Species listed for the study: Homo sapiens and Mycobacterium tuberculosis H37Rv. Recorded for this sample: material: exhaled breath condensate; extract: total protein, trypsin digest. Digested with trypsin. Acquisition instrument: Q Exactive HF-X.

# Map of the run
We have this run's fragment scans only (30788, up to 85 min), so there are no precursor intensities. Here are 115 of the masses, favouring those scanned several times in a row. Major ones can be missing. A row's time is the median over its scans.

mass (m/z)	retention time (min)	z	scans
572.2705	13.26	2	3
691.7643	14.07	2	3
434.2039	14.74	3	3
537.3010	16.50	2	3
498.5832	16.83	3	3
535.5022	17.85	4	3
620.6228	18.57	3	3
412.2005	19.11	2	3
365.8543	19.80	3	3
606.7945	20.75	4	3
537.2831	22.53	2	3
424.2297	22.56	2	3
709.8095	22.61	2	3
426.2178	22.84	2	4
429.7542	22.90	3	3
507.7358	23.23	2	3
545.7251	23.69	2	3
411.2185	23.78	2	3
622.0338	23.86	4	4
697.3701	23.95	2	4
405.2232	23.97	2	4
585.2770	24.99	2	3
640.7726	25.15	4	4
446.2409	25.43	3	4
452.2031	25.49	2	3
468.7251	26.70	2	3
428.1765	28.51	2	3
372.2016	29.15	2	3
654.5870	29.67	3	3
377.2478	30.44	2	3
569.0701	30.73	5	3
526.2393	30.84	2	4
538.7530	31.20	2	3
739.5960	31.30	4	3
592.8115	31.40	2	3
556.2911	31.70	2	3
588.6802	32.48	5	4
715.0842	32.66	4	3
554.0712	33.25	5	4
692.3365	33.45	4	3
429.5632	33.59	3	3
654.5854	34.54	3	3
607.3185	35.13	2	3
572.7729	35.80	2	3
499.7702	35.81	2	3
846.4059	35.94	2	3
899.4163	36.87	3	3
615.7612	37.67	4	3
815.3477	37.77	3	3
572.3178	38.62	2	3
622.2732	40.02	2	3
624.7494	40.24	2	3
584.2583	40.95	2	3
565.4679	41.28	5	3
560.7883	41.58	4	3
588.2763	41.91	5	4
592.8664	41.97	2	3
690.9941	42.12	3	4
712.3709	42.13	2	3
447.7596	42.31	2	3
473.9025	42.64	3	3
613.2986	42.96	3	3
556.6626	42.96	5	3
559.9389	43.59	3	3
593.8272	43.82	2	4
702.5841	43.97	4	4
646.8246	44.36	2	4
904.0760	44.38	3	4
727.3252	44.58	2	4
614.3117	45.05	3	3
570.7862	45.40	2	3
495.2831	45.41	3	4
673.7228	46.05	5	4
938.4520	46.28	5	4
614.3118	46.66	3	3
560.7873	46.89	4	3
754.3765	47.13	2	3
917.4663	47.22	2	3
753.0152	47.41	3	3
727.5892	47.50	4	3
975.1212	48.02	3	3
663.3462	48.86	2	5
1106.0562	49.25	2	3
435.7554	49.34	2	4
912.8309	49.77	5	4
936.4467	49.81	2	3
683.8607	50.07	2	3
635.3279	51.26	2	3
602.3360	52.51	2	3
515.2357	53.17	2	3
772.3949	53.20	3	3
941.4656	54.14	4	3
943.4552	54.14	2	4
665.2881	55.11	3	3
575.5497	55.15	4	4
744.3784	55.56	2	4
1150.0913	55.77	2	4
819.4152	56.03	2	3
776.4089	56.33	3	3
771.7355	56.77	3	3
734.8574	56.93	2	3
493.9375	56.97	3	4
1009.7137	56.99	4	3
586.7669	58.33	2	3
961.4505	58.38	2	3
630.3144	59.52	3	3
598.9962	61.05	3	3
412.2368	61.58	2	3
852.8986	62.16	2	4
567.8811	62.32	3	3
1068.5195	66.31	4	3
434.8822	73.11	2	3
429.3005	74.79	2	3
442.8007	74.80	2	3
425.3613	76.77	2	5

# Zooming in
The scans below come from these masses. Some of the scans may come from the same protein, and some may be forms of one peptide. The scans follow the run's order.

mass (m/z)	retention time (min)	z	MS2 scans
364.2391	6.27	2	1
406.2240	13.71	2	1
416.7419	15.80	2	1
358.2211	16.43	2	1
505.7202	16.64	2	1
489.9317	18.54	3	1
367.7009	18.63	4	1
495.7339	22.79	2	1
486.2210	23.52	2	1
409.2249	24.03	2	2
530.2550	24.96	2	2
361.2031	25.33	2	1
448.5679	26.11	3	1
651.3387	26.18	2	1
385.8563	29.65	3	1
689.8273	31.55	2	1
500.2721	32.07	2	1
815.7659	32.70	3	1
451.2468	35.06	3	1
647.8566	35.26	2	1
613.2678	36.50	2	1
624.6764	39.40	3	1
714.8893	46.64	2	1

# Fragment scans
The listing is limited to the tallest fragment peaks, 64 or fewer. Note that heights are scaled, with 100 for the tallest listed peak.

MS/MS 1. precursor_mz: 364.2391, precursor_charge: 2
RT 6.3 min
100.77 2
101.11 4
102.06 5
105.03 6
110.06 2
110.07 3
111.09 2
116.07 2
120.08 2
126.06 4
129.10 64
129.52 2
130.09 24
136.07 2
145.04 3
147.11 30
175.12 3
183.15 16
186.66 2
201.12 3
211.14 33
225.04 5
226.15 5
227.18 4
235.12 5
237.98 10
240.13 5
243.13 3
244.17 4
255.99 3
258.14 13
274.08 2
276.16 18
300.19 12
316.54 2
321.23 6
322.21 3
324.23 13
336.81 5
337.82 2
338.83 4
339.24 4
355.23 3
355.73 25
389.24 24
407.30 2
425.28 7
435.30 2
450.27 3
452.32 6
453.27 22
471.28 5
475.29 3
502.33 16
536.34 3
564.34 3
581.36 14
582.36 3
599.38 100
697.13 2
Best candidate: KPLIGTV (0.95)
Fragment annotation:
101.11 → a1
183.15 → internal PL-CO
201.12 → y2-H2O
211.14 → internal PL
226.15 → b2
227.18 → internal LI
258.14 → y3-H2O
276.16 → y3
321.23 → b3-H2O
322.21 → b3-NH3
324.23 → internal PLI
339.24 → b3
355.23 → prec-H2O 2+
355.73 → prec-NH3 2+
389.24 → y4
435.30 → b4-NH3
452.32 → b4
502.33 → y5
581.36 → y6-H2O
599.38 → y6

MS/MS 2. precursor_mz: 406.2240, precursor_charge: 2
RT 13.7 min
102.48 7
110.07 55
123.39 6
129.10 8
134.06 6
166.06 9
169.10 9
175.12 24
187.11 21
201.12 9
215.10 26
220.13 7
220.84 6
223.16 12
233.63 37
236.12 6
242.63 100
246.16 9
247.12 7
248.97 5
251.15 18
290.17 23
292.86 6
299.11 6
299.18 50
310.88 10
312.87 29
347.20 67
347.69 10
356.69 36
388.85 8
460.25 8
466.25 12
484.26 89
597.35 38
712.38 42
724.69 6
Best candidate: VDIHTAR (0.99)
Fragment annotation:
110.07 → imm(H)
175.12 → y1
187.11 → a2
215.10 → b2
223.16 → internal IH-CO
233.63 → y4-H2O 2+
242.63 → y4 2+
246.16 → y2
251.15 → internal IH
290.17 → y5-H2O 2+
299.18 → y5 2+
347.20 → y3
347.69 → y6-H2O 2+
356.69 → y6 2+
466.25 → y4-H2O
484.26 → y4
597.35 → y5
712.38 → y6

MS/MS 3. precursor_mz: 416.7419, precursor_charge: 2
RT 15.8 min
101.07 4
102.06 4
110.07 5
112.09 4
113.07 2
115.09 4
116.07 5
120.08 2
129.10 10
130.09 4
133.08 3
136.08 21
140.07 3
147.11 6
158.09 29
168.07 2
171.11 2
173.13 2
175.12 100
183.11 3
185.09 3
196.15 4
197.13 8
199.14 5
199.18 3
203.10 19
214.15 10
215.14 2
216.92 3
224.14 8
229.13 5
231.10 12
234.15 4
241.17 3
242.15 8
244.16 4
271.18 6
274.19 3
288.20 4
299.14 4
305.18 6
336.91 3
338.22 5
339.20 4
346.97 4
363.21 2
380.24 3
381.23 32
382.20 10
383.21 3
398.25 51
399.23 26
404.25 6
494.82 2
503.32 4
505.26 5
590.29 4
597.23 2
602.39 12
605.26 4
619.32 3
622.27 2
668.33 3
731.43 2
Best candidate: TEVVVASK (0.90)
Fragment annotation:
102.06 → imm(E)
129.10 → y1-H2O
130.09 → y1-NH3
147.11 → y1
203.10 → a2
231.10 → b2
234.15 → y2
305.18 → y3
404.25 → y4
503.32 → y5
602.39 → y6
731.43 → y7

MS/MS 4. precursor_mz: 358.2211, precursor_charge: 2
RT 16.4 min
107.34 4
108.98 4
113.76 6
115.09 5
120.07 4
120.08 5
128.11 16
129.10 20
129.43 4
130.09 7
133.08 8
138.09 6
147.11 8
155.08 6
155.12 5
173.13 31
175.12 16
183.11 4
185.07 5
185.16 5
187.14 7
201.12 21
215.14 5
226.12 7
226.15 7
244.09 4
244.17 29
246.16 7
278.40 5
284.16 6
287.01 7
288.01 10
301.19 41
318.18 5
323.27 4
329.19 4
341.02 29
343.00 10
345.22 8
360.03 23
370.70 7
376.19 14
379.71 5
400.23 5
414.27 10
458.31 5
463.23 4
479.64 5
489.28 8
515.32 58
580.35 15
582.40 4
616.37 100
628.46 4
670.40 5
Best candidate: VTTLGPK (0.99)
Fragment annotation:
129.10 → y1-H2O
130.09 → y1-NH3
147.11 → y1
155.08 → internal GP
173.13 → a2
183.11 → b2-H2O
187.14 → internal TL-CO
201.12 → b2
215.14 → internal TL
226.15 → y2-H2O
244.17 → y2
284.16 → b3-H2O
301.19 → y3
414.27 → y4
515.32 → y5
616.37 → y6

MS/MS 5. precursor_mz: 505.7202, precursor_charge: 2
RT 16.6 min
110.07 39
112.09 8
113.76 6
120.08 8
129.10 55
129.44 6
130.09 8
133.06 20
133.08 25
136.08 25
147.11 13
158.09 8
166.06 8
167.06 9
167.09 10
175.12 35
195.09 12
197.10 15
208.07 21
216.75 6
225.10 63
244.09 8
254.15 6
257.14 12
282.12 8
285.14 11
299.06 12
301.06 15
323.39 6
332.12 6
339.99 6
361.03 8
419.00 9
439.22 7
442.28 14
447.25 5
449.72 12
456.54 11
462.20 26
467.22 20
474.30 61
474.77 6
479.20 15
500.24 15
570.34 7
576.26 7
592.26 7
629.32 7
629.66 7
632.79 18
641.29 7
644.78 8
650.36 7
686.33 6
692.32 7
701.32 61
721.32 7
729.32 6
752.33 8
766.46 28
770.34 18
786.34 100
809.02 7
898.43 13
Best candidate: SHGFDYER (0.95)
Fragment annotation:
110.07 → imm(H)
112.09 → imm(R-NH3)
120.08 → imm(F)
136.08 → imm(Y)
158.09 → y1-NH3
175.12 → y1
197.10 → a2
225.10 → b2
282.12 → b3
462.20 → y7 2+
467.22 → y3
729.32 → y5
786.34 → y6

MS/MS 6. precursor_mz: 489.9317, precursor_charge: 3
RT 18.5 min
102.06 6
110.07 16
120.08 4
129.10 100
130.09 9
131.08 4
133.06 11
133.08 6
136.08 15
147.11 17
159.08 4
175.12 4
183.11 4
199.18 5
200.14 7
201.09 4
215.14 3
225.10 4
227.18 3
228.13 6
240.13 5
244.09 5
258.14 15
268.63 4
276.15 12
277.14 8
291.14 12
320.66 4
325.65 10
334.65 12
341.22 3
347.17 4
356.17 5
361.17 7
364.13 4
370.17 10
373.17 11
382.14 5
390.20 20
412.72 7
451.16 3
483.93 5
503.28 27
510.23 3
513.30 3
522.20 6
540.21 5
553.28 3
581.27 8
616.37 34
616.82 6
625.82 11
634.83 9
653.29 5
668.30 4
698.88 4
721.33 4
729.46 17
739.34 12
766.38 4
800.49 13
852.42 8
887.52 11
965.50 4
Best candidate: AKEDHSAILLNEK (0.99)
Fragment annotation:
102.06 → imm(E)
110.07 → imm(H)
129.10 → y1-H2O
130.09 → y1-NH3
131.08 → internal SA-CO
147.11 → y1
159.08 → internal SA
183.11 → b2-NH3
199.18 → internal IL-CO
200.14 → b2
225.10 → internal HS
227.18 → internal IL
228.13 → internal LN
244.09 → internal NE
258.14 → y2-H2O
276.15 → y2
291.14 → b5 2+
325.65 → b6-H2O 2+
334.65 → b6 2+
341.22 → internal LLN
361.17 → b7-H2O 2+
364.13 → internal EDH-H2O
370.17 → b7 2+
373.17 → y3-NH3
382.14 → internal EDH
390.20 → y3
483.93 → prec-H2O 3+
503.28 → y4
510.23 → internal KEDH
553.28 → a5
581.27 → b5
616.37 → y5
625.82 → y11-H2O 2+
634.83 → y11 2+
668.30 → b6
698.88 → y12 2+
721.33 → b7-H2O
729.46 → y6
739.34 → b7
800.49 → y7
852.42 → b8
887.52 → y8
965.50 → b9

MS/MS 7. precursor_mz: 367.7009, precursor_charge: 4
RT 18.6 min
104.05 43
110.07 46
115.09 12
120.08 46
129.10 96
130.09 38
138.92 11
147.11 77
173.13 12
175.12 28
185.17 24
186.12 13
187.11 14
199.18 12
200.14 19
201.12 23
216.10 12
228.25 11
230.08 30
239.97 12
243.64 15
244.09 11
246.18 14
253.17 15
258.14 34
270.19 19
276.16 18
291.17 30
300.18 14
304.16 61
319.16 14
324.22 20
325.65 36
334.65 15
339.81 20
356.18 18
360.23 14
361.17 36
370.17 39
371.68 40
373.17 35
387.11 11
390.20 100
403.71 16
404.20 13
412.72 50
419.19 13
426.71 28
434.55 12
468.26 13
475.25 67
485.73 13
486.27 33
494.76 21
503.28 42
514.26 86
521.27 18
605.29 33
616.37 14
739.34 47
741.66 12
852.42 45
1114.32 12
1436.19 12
Same neutral mass as scan 6, in a different charge state and at about the same time. The peaks in common include scan 6's b7, b7 2+, b8, y1, y2, y3, y4 and y5.
Best candidate: AKEDHSAILLNEK (0.99)
Fragment annotation:
110.07 → imm(H)
129.10 → y1-H2O
130.09 → y1-NH3
147.11 → y1
200.14 → b2
258.14 → y2-H2O
276.16 → y2
325.65 → b6-H2O 2+
334.65 → b6 2+
361.17 → b7-H2O 2+
370.17 → b7 2+
373.17 → y3-NH3
390.20 → y3
426.71 → b8 2+
503.28 → y4
616.37 → y5
739.34 → b7
852.42 → b8

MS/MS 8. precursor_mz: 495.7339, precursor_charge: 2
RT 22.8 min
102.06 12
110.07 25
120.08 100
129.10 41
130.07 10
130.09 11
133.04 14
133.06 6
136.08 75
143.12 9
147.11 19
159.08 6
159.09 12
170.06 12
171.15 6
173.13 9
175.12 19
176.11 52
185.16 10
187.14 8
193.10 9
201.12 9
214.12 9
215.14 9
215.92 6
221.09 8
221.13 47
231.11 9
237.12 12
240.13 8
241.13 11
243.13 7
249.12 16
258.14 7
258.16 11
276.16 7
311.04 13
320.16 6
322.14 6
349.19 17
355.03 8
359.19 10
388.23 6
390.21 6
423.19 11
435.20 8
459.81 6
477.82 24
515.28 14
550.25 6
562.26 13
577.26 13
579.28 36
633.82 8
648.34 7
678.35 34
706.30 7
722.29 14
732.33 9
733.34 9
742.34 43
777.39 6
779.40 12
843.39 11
Best candidate: FTYGVM(ox)EK (0.99)
Fragment annotation:
102.06 → imm(E)
120.08 → imm(F)
129.10 → y1-H2O
130.09 → y1-NH3
136.08 → imm(Y)
147.11 → y1
193.10 → internal YG-CO
221.09 → internal YG
221.13 → a2
231.11 → b2-H2O
249.12 → b2
258.14 → y2-H2O
276.16 → y2
320.16 → internal YGV
322.14 → internal TYG
359.19 → y3-CH4SO
423.19 → y3
515.28 → y5-CH4SO
562.26 → y5-NH3
579.28 → y5
678.35 → y6-CH4SO
742.34 → y6
779.40 → y7-CH4SO
843.39 → y7

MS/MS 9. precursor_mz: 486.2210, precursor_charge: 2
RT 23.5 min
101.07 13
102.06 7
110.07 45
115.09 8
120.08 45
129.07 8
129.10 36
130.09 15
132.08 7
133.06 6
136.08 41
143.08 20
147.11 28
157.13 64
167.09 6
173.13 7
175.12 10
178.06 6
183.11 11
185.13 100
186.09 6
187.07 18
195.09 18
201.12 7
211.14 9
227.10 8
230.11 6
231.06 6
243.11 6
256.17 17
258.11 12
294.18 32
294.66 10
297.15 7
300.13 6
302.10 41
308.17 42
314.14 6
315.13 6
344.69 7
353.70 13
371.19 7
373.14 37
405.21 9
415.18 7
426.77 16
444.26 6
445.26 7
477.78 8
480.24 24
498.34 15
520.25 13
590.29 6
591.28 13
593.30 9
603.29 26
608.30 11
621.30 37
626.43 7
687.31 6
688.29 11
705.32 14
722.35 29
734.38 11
Best candidate: none found

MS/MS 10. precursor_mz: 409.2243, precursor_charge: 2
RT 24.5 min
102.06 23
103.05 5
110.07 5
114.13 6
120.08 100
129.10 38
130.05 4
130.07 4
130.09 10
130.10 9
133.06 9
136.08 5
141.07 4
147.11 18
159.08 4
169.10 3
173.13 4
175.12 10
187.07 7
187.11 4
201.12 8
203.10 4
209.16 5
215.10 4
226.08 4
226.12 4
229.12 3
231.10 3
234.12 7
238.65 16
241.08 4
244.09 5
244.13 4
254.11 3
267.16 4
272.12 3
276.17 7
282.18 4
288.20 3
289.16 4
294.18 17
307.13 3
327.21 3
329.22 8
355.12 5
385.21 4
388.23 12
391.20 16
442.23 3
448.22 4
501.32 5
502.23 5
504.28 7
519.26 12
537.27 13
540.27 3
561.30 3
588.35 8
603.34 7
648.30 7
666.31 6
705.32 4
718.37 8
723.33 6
Best candidate: VDVIDTR (0.80) or VDVSELR (0.10)
Fragment annotation for the first candidate:
175.12 → y1
187.11 → a2
215.10 → b2
244.13 → y4-NH3 2+
276.17 → y2
391.20 → y3
504.28 → y4
603.34 → y5
718.37 → y6
Looks chimeric with: FKDLGEENFK/3 at m/z 409.54, with y1 147.11, y2 294.18, y4 537.27, b5 561.30, y5 666.31, y6 723.33

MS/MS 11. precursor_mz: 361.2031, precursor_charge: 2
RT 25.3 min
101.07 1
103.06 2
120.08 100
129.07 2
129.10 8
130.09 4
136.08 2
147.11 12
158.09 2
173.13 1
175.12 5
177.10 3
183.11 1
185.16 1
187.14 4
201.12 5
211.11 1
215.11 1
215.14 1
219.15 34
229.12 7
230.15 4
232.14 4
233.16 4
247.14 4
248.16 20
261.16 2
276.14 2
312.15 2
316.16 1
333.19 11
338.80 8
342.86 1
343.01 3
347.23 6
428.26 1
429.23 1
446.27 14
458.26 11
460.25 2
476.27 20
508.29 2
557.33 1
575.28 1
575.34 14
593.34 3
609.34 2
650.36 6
Best candidate: AGFLTGR (0.99)
Fragment annotation:
101.07 → a2
120.08 → imm(F)
129.07 → b2
158.09 → y1-NH3
175.12 → y1
187.14 → internal LT-CO
215.11 → y2-NH3
215.14 → internal LT
232.14 → y2
233.16 → internal FL-CO
261.16 → internal FL
276.14 → b3
316.16 → y3-NH3
333.19 → y3
428.26 → y4-H2O
446.27 → y4
593.34 → y5
650.36 → y6

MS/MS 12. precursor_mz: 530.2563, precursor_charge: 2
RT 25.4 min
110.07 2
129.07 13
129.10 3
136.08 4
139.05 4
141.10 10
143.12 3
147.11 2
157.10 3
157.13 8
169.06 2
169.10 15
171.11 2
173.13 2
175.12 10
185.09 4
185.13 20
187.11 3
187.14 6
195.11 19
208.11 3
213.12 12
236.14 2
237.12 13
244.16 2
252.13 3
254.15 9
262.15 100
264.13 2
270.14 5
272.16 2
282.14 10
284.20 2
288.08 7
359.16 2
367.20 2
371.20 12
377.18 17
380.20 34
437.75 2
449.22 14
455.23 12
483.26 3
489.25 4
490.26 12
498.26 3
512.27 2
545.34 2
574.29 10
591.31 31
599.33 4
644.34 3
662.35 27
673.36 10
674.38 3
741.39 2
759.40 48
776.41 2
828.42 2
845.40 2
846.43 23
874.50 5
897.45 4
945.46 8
Best candidate: GDDVVGGLGDR (0.90)
Fragment annotation:
175.12 → y1
288.08 → b3
574.29 → y6
673.36 → y7

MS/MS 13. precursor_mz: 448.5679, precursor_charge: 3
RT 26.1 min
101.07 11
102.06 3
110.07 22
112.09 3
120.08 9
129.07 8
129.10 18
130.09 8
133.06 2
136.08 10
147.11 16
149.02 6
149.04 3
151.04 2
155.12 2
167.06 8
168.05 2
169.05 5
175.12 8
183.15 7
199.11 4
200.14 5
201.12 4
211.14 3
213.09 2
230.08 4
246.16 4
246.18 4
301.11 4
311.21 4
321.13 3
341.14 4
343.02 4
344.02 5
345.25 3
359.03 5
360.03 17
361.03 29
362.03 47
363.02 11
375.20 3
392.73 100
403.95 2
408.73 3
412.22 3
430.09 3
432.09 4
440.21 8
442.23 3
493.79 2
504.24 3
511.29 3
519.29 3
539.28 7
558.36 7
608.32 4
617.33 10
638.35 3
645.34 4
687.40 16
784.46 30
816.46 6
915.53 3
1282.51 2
Best candidate: GANDAVAKLEEAR (0.90)
Fragment annotation:
101.07 → a2
102.06 → imm(E)
112.09 → imm(R-NH3)
129.07 → b2
175.12 → y1
246.16 → y2
375.20 → y3
408.73 → y7 2+
412.22 → b9-NH3 2+
493.79 → y9 2+
504.24 → y4
608.32 → y11 2+
617.33 → y5
816.46 → y7
915.53 → y8

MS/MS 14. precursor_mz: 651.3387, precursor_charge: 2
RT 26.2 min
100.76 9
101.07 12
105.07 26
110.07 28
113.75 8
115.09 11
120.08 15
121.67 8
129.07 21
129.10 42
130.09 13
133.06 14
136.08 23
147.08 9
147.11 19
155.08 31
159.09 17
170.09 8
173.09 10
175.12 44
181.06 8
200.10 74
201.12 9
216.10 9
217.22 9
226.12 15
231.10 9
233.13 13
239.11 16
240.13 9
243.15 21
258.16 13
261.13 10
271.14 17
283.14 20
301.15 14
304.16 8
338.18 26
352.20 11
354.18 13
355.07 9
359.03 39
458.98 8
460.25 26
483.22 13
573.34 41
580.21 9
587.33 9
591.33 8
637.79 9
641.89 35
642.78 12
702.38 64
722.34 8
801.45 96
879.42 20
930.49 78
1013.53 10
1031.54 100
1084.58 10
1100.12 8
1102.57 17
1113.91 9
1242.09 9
Best candidate: AGAATEVELK(fo)ER (0.90)
Fragment annotation:
101.07 → a2
129.07 → b2
155.08 → internal AT-H2O
173.09 → internal AT
175.12 → y1
200.10 → b3
231.10 → internal TE
243.15 → a4
271.14 → b4
301.15 → internal GAAT
304.16 → y2
354.18 → b5-H2O
460.25 → y3
483.22 → b6-H2O
573.34 → y4
702.38 → y5
801.45 → y6
930.49 → y7
1013.53 → y8-H2O
1031.54 → y8
1102.57 → y9

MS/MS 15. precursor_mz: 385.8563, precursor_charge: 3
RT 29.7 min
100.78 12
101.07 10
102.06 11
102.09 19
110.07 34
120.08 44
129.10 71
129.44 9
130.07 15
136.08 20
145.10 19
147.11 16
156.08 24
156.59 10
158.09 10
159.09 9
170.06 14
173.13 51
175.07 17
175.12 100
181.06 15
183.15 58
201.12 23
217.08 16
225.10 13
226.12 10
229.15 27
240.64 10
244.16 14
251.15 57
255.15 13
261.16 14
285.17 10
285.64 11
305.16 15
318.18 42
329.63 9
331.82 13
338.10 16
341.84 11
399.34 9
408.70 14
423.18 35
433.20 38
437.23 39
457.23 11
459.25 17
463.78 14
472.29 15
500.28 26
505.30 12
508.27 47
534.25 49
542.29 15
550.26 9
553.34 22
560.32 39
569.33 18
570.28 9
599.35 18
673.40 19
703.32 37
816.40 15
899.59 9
Best candidate: QNPLDEFHR (0.99)
Fragment annotation:
101.07 → a1
102.06 → imm(E)
110.07 → imm(H)
120.08 → imm(F)
156.59 → y2 2+
158.09 → y1-NH3
175.12 → y1
225.10 → b2-H2O
285.64 → y4-H2O 2+
305.16 → y7 3+
408.70 → y6 2+
457.23 → y7 2+
459.25 → y3
550.26 → b5-H2O
570.28 → y4-H2O
703.32 → y5
816.40 → y6

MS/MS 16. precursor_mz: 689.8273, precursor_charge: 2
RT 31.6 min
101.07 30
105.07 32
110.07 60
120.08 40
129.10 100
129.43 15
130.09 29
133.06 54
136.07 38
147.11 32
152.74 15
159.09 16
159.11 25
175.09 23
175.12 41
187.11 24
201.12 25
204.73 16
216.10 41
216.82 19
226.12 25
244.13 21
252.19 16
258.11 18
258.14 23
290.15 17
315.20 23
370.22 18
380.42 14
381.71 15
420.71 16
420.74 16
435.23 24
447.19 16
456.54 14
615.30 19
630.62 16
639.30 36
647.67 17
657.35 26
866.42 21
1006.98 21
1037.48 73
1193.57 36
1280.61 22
Best candidate: no reliable match

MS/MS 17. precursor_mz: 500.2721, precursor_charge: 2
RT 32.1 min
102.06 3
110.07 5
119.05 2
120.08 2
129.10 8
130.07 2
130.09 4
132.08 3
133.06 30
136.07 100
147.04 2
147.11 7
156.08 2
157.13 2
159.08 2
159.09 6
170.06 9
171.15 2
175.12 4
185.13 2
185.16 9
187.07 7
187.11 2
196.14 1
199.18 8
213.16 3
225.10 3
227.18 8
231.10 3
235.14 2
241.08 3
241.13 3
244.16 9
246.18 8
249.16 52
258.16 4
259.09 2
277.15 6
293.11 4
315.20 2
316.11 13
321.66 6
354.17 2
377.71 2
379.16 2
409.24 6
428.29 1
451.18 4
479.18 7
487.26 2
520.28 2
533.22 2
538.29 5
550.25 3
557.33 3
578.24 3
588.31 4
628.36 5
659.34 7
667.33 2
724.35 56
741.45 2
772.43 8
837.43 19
Best candidate: EELAELAPK (0.90)
Fragment annotation:
102.06 → a1
129.10 → y1-H2O
130.09 → y1-NH3
147.11 → y1
231.10 → a2
241.08 → b2-H2O
244.16 → y2
259.09 → b2
315.20 → y3
354.17 → b3-H2O
428.29 → y4
557.33 → y5
628.36 → y6
667.33 → b6-H2O
741.45 → y7
Looks chimeric with: YLGEEYVK/2 at m/z 500.75, with y2 246.18, b2 277.15, y3 409.24, y4 538.29, y6 724.35, y7 837.43

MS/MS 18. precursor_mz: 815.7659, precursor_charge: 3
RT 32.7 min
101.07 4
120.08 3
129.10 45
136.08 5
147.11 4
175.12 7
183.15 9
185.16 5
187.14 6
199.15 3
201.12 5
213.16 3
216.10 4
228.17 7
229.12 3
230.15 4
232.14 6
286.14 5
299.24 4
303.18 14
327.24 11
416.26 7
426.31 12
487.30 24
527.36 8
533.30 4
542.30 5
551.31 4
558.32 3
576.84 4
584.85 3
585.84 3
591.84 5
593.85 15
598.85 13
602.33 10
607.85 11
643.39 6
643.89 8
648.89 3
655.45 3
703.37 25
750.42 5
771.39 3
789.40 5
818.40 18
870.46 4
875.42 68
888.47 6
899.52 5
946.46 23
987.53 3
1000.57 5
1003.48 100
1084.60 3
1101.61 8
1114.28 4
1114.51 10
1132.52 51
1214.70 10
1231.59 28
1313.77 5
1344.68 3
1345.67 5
Best candidate: KVVVTKDETTIVEGAGDTDAIAGR (0.99)
Fragment annotation:
175.12 → y1
185.16 → internal IV-CO
199.15 → internal VV
201.12 → internal VT
213.16 → internal IV
228.17 → b2
229.12 → internal VE
230.15 → internal TK
232.14 → y2
286.14 → internal VEG
299.24 → a3
303.18 → y3
327.24 → b3
416.26 → y4
426.31 → b4
487.30 → y5
527.36 → b5
542.30 → b10-H2O 2+
551.31 → b10 2+
598.85 → b11-H2O 2+
602.33 → y6
607.85 → b11 2+
655.45 → b6
703.37 → y7
750.42 → b14 2+
818.40 → y8
875.42 → y9
899.52 → b8
946.46 → y10
1000.57 → b9
1003.48 → y11
1101.61 → b10
1114.51 → y12-H2O
1132.52 → y12
1214.70 → b11
1231.59 → y13
1313.77 → b12
1344.68 → y14

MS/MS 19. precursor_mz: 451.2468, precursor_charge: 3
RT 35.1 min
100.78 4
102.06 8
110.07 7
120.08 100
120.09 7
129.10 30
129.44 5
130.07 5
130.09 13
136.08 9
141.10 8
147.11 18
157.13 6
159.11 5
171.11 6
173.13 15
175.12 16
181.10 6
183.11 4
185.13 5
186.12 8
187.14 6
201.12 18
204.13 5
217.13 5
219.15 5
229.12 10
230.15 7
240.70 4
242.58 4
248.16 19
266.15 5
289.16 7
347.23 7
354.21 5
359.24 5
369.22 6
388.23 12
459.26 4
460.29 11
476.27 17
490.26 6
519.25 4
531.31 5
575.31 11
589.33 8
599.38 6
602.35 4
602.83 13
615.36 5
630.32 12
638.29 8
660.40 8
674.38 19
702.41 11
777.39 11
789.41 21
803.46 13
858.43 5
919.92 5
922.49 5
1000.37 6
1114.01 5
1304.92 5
Best candidate: FPK(cam)AEFVEVTK (0.75) or something unlisted (0.25)
Fragment annotation:
102.06 → imm(E)
120.08 → imm(F)
129.10 → y1-H2O
130.09 → y1-NH3
147.11 → y1
217.13 → a2
230.15 → y2-H2O
248.16 → y2
347.23 → y3
354.21 → internal PK(cam)A
476.27 → y4
602.83 → y10 2+
630.32 → b5
777.39 → b6
922.49 → y8

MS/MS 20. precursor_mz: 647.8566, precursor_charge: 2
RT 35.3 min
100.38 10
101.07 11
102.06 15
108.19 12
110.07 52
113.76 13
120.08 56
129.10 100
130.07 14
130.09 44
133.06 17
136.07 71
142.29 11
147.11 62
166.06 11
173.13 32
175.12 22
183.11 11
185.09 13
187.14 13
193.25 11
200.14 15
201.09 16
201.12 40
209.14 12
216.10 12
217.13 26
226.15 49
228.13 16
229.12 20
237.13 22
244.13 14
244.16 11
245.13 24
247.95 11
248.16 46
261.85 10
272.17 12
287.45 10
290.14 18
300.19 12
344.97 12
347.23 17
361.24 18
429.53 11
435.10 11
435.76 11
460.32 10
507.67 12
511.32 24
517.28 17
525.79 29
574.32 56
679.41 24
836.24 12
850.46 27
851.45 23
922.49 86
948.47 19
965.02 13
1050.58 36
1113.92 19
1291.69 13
Best candidate: FPKAEFVEVTK (0.99)
Fragment annotation:
102.06 → imm(E)
120.08 → imm(F)
129.10 → y1-H2O
130.09 → y1-NH3
147.11 → y1
217.13 → a2
245.13 → b2
248.16 → y2
347.23 → y3
517.28 → y9-NH3 2+
525.79 → y9 2+
574.32 → y10 2+
851.45 → y7
922.49 → y8
948.47 → b8
1050.58 → y9

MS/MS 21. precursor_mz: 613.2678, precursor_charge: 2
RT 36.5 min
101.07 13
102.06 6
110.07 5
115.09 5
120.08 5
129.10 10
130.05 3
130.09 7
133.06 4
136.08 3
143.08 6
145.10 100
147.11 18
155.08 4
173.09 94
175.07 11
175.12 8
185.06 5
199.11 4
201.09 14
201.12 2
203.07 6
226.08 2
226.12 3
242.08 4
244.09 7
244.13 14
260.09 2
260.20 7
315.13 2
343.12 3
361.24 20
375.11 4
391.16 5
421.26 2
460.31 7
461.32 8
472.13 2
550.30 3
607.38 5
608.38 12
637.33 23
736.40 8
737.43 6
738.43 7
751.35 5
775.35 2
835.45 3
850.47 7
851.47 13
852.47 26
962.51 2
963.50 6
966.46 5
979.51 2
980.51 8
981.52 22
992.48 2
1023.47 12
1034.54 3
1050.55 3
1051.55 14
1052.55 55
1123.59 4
Best candidate: DSGDDVSEFVR (0.90)
Fragment annotation:
102.06 → imm(E)
120.08 → imm(F)
175.07 → a2
175.12 → y1
185.06 → b2-H2O
203.07 → b2
242.08 → b3-H2O
260.09 → b3
375.11 → b4
421.26 → y3
472.13 → b5-H2O
550.30 → y4
637.33 → y5
736.40 → y6
966.46 → y8
1023.47 → y9
Looks chimeric with: TAAENEFVTLK/2 at m/z 611.82, with y1 147.11, b2 173.09, b3 244.13, y2 260.20, y3 361.24, y4 460.31, y5 607.38, y7 850.47, y8 979.51, y9 1050.55

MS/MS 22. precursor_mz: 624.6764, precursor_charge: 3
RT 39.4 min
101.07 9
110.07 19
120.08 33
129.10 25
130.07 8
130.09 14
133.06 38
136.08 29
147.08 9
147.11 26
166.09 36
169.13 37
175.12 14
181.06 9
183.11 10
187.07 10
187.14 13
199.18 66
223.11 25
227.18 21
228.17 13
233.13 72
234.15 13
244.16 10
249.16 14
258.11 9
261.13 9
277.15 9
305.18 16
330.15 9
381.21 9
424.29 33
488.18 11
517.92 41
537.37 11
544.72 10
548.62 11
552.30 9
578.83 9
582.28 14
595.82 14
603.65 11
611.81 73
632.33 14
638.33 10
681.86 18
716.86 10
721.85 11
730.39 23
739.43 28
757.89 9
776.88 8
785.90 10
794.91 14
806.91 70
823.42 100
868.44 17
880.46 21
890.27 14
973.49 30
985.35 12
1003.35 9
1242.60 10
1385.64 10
Relative to scan 3, this peptide measures about 1039.54 Da heavier. Recurring here: that scan's y1, y2 and y3.
Best candidate: ILGEALGDDRTEVVVASK (0.90)
Fragment annotation:
129.10 → y1-H2O
130.09 → y1-NH3
147.11 → y1
199.18 → a2
227.18 → b2
234.15 → y2
258.11 → internal GEA
305.18 → y3
552.30 → y10 2+
638.33 → y12 2+
730.39 → y14 2+
785.90 → y15-H2O 2+
794.91 → y15 2+
823.42 → y16 2+

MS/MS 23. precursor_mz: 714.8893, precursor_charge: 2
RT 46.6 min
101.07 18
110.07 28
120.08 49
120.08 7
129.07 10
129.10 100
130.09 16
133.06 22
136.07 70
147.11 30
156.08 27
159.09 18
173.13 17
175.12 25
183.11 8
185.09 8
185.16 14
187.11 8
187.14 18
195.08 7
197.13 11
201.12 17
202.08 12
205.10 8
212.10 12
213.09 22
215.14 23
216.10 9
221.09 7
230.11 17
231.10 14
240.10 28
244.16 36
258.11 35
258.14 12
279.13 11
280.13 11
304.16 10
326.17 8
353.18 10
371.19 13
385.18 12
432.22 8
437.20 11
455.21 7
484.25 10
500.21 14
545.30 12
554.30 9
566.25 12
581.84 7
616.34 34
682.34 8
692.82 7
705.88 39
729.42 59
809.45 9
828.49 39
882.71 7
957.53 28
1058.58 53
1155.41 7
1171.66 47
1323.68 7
Best candidate: QEITEVIALQER (0.99)
Fragment annotation:
101.07 → a1
175.12 → y1
230.11 → a2
240.10 → b2-H2O
258.11 → b2
304.16 → y2
353.18 → b3-H2O
371.19 → b3
432.22 → y3
455.21 → b4-NH3
545.30 → y4
616.34 → y5
682.34 → b6-H2O
705.88 → prec-H2O 2+
729.42 → y6
828.49 → y7
957.53 → y8
1058.58 → y9
1171.66 → y10

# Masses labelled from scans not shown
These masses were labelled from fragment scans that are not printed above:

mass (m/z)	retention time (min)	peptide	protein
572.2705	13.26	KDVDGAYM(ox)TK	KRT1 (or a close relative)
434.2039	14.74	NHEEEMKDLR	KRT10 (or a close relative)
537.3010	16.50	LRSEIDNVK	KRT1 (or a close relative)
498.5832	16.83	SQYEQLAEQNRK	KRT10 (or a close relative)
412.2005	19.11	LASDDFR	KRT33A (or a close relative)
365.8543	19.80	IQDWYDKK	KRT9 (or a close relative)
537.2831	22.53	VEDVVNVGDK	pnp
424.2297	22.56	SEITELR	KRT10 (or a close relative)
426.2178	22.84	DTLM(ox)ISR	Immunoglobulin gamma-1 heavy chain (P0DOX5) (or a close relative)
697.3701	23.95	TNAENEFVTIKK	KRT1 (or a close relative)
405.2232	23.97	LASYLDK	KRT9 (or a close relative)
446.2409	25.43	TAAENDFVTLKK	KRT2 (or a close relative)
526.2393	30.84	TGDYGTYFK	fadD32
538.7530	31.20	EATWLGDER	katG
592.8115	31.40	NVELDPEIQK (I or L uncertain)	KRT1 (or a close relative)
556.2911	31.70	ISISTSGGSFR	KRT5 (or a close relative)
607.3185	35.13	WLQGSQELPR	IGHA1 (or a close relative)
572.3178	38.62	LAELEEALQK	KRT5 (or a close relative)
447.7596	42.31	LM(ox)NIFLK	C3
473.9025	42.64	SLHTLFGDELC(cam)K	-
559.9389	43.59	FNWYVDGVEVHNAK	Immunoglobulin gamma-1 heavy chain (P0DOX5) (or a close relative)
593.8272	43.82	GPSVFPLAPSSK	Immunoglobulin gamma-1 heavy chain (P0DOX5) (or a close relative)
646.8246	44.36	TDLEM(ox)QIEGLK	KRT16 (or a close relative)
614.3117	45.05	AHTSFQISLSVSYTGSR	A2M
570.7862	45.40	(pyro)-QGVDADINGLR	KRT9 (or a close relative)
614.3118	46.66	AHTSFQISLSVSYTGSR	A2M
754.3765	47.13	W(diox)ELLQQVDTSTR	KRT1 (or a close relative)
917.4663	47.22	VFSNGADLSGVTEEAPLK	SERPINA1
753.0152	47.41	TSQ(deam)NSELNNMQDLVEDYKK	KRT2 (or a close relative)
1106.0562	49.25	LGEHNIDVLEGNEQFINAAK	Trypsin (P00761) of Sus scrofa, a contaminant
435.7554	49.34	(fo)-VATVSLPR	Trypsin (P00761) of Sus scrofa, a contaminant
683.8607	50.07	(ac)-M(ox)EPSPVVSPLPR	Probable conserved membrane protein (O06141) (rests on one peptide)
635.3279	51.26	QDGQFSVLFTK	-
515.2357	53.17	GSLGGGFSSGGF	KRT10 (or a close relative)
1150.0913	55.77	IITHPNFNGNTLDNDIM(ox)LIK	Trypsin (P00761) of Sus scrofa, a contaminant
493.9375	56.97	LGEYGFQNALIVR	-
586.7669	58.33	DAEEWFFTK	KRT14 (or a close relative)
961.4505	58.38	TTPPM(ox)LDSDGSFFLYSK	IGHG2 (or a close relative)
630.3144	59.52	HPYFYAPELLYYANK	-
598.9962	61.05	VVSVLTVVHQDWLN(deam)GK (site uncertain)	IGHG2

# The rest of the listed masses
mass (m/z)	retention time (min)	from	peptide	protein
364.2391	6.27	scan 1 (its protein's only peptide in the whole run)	KPLIGTV	CDH5 (rests on one peptide)
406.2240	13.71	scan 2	VDIHTAR	rpsC
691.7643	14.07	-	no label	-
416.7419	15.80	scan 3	TEVVVASK	Rv2298
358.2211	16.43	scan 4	VTTLGPK	adoK
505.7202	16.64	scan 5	SHGFDYER	Secreted protein (A0A2I7W3F6)
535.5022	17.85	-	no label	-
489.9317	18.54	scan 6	AKEDHSAILLNEK	sodB
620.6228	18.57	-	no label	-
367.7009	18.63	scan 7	AKEDHSAILLNEK	sodB
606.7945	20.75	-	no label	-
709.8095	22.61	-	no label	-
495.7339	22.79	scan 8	FTYGVM(ox)EK	rpsD
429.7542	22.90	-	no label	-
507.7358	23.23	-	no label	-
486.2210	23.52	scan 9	no label	-
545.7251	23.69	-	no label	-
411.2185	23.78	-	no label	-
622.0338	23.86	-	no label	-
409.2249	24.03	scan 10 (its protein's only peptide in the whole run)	VDVIDTR (uncertain)	Rv1057, if the peptide is right (rests on one peptide)
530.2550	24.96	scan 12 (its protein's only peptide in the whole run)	GDDVVGGLGDR	Rv1144 (rests on one peptide)
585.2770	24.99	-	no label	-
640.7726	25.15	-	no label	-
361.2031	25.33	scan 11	AGFLTGR	adoK
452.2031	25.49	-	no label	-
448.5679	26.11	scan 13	GANDAVAKLEEAR	sodB
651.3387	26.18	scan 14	AGAATEVELK(fo)ER	groEL2
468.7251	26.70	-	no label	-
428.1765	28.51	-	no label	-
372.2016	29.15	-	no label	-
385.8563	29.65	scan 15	QNPLDEFHR	secA2
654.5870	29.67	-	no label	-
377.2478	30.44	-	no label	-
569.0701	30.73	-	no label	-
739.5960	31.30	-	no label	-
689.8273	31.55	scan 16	no label	-
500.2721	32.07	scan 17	EELAELAPK	secA2
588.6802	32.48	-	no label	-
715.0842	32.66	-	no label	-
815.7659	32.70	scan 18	KVVVTKDETTIVEGAGDTDAIAGR	groEL2
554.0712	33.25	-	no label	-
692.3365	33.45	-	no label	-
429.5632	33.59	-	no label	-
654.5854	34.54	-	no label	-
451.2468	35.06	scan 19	FPK(cam)AEFVEVTK (uncertain)	-
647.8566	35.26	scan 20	FPKAEFVEVTK	-
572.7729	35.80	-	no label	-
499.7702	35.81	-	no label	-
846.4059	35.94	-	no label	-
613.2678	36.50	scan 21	DSGDDVSEFVR	gltA2
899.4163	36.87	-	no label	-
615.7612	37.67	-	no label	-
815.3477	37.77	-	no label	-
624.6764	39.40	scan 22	ILGEALGDDRTEVVVASK	Rv2298
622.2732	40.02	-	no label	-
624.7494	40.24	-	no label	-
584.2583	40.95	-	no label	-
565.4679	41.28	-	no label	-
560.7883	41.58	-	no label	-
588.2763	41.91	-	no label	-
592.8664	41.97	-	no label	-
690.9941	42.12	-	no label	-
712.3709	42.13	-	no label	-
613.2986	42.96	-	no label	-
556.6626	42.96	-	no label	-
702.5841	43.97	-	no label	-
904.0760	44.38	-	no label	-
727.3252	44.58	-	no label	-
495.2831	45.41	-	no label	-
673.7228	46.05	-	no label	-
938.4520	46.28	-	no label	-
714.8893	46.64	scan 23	QEITEVIALQER	metE
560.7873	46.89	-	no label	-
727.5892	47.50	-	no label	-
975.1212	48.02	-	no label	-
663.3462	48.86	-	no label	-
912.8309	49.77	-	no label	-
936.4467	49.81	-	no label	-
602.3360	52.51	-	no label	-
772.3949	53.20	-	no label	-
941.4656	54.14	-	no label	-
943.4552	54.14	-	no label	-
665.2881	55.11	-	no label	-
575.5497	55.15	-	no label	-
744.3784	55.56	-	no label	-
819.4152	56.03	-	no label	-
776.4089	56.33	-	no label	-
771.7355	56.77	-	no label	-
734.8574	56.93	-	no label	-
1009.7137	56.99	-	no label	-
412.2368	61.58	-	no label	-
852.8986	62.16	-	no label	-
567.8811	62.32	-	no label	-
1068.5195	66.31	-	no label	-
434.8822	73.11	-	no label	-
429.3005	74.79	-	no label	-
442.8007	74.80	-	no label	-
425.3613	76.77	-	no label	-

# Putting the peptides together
- Scans 3 and 22: 2 peptides of Uncharacterized oxidoreductase Rv2298 (Rv2298, P9WQA7, Mycobacterium tuberculosis). These scans cover residues 67-84 of its 323 residues.
- Scans 4 and 11: 2 peptides of Adenosine kinase (adoK, P9WID5, Mycobacterium tuberculosis). These scans cover residues 221-227 and 261-267 of its 324 residues.
- Scans 6, 7 and 13: 2 peptides of Superoxide dismutase [Fe] (sodB, P9WGE7, Mycobacterium tuberculosis). These scans cover residues 39-64 of its 207 residues.
- Scans 14 and 18: 2 peptides of Chaperonin GroEL 2 (groEL2, P9WPE7, Mycobacterium tuberculosis). These scans cover residues 320-343 and 379-390 of its 540 residues.
- Scans 15 and 17: 2 peptides of Protein translocase subunit SecA 2 (secA2, P9WGP3, Mycobacterium tuberculosis). These scans cover residues 671-679 and 731-739 of its 808 residues.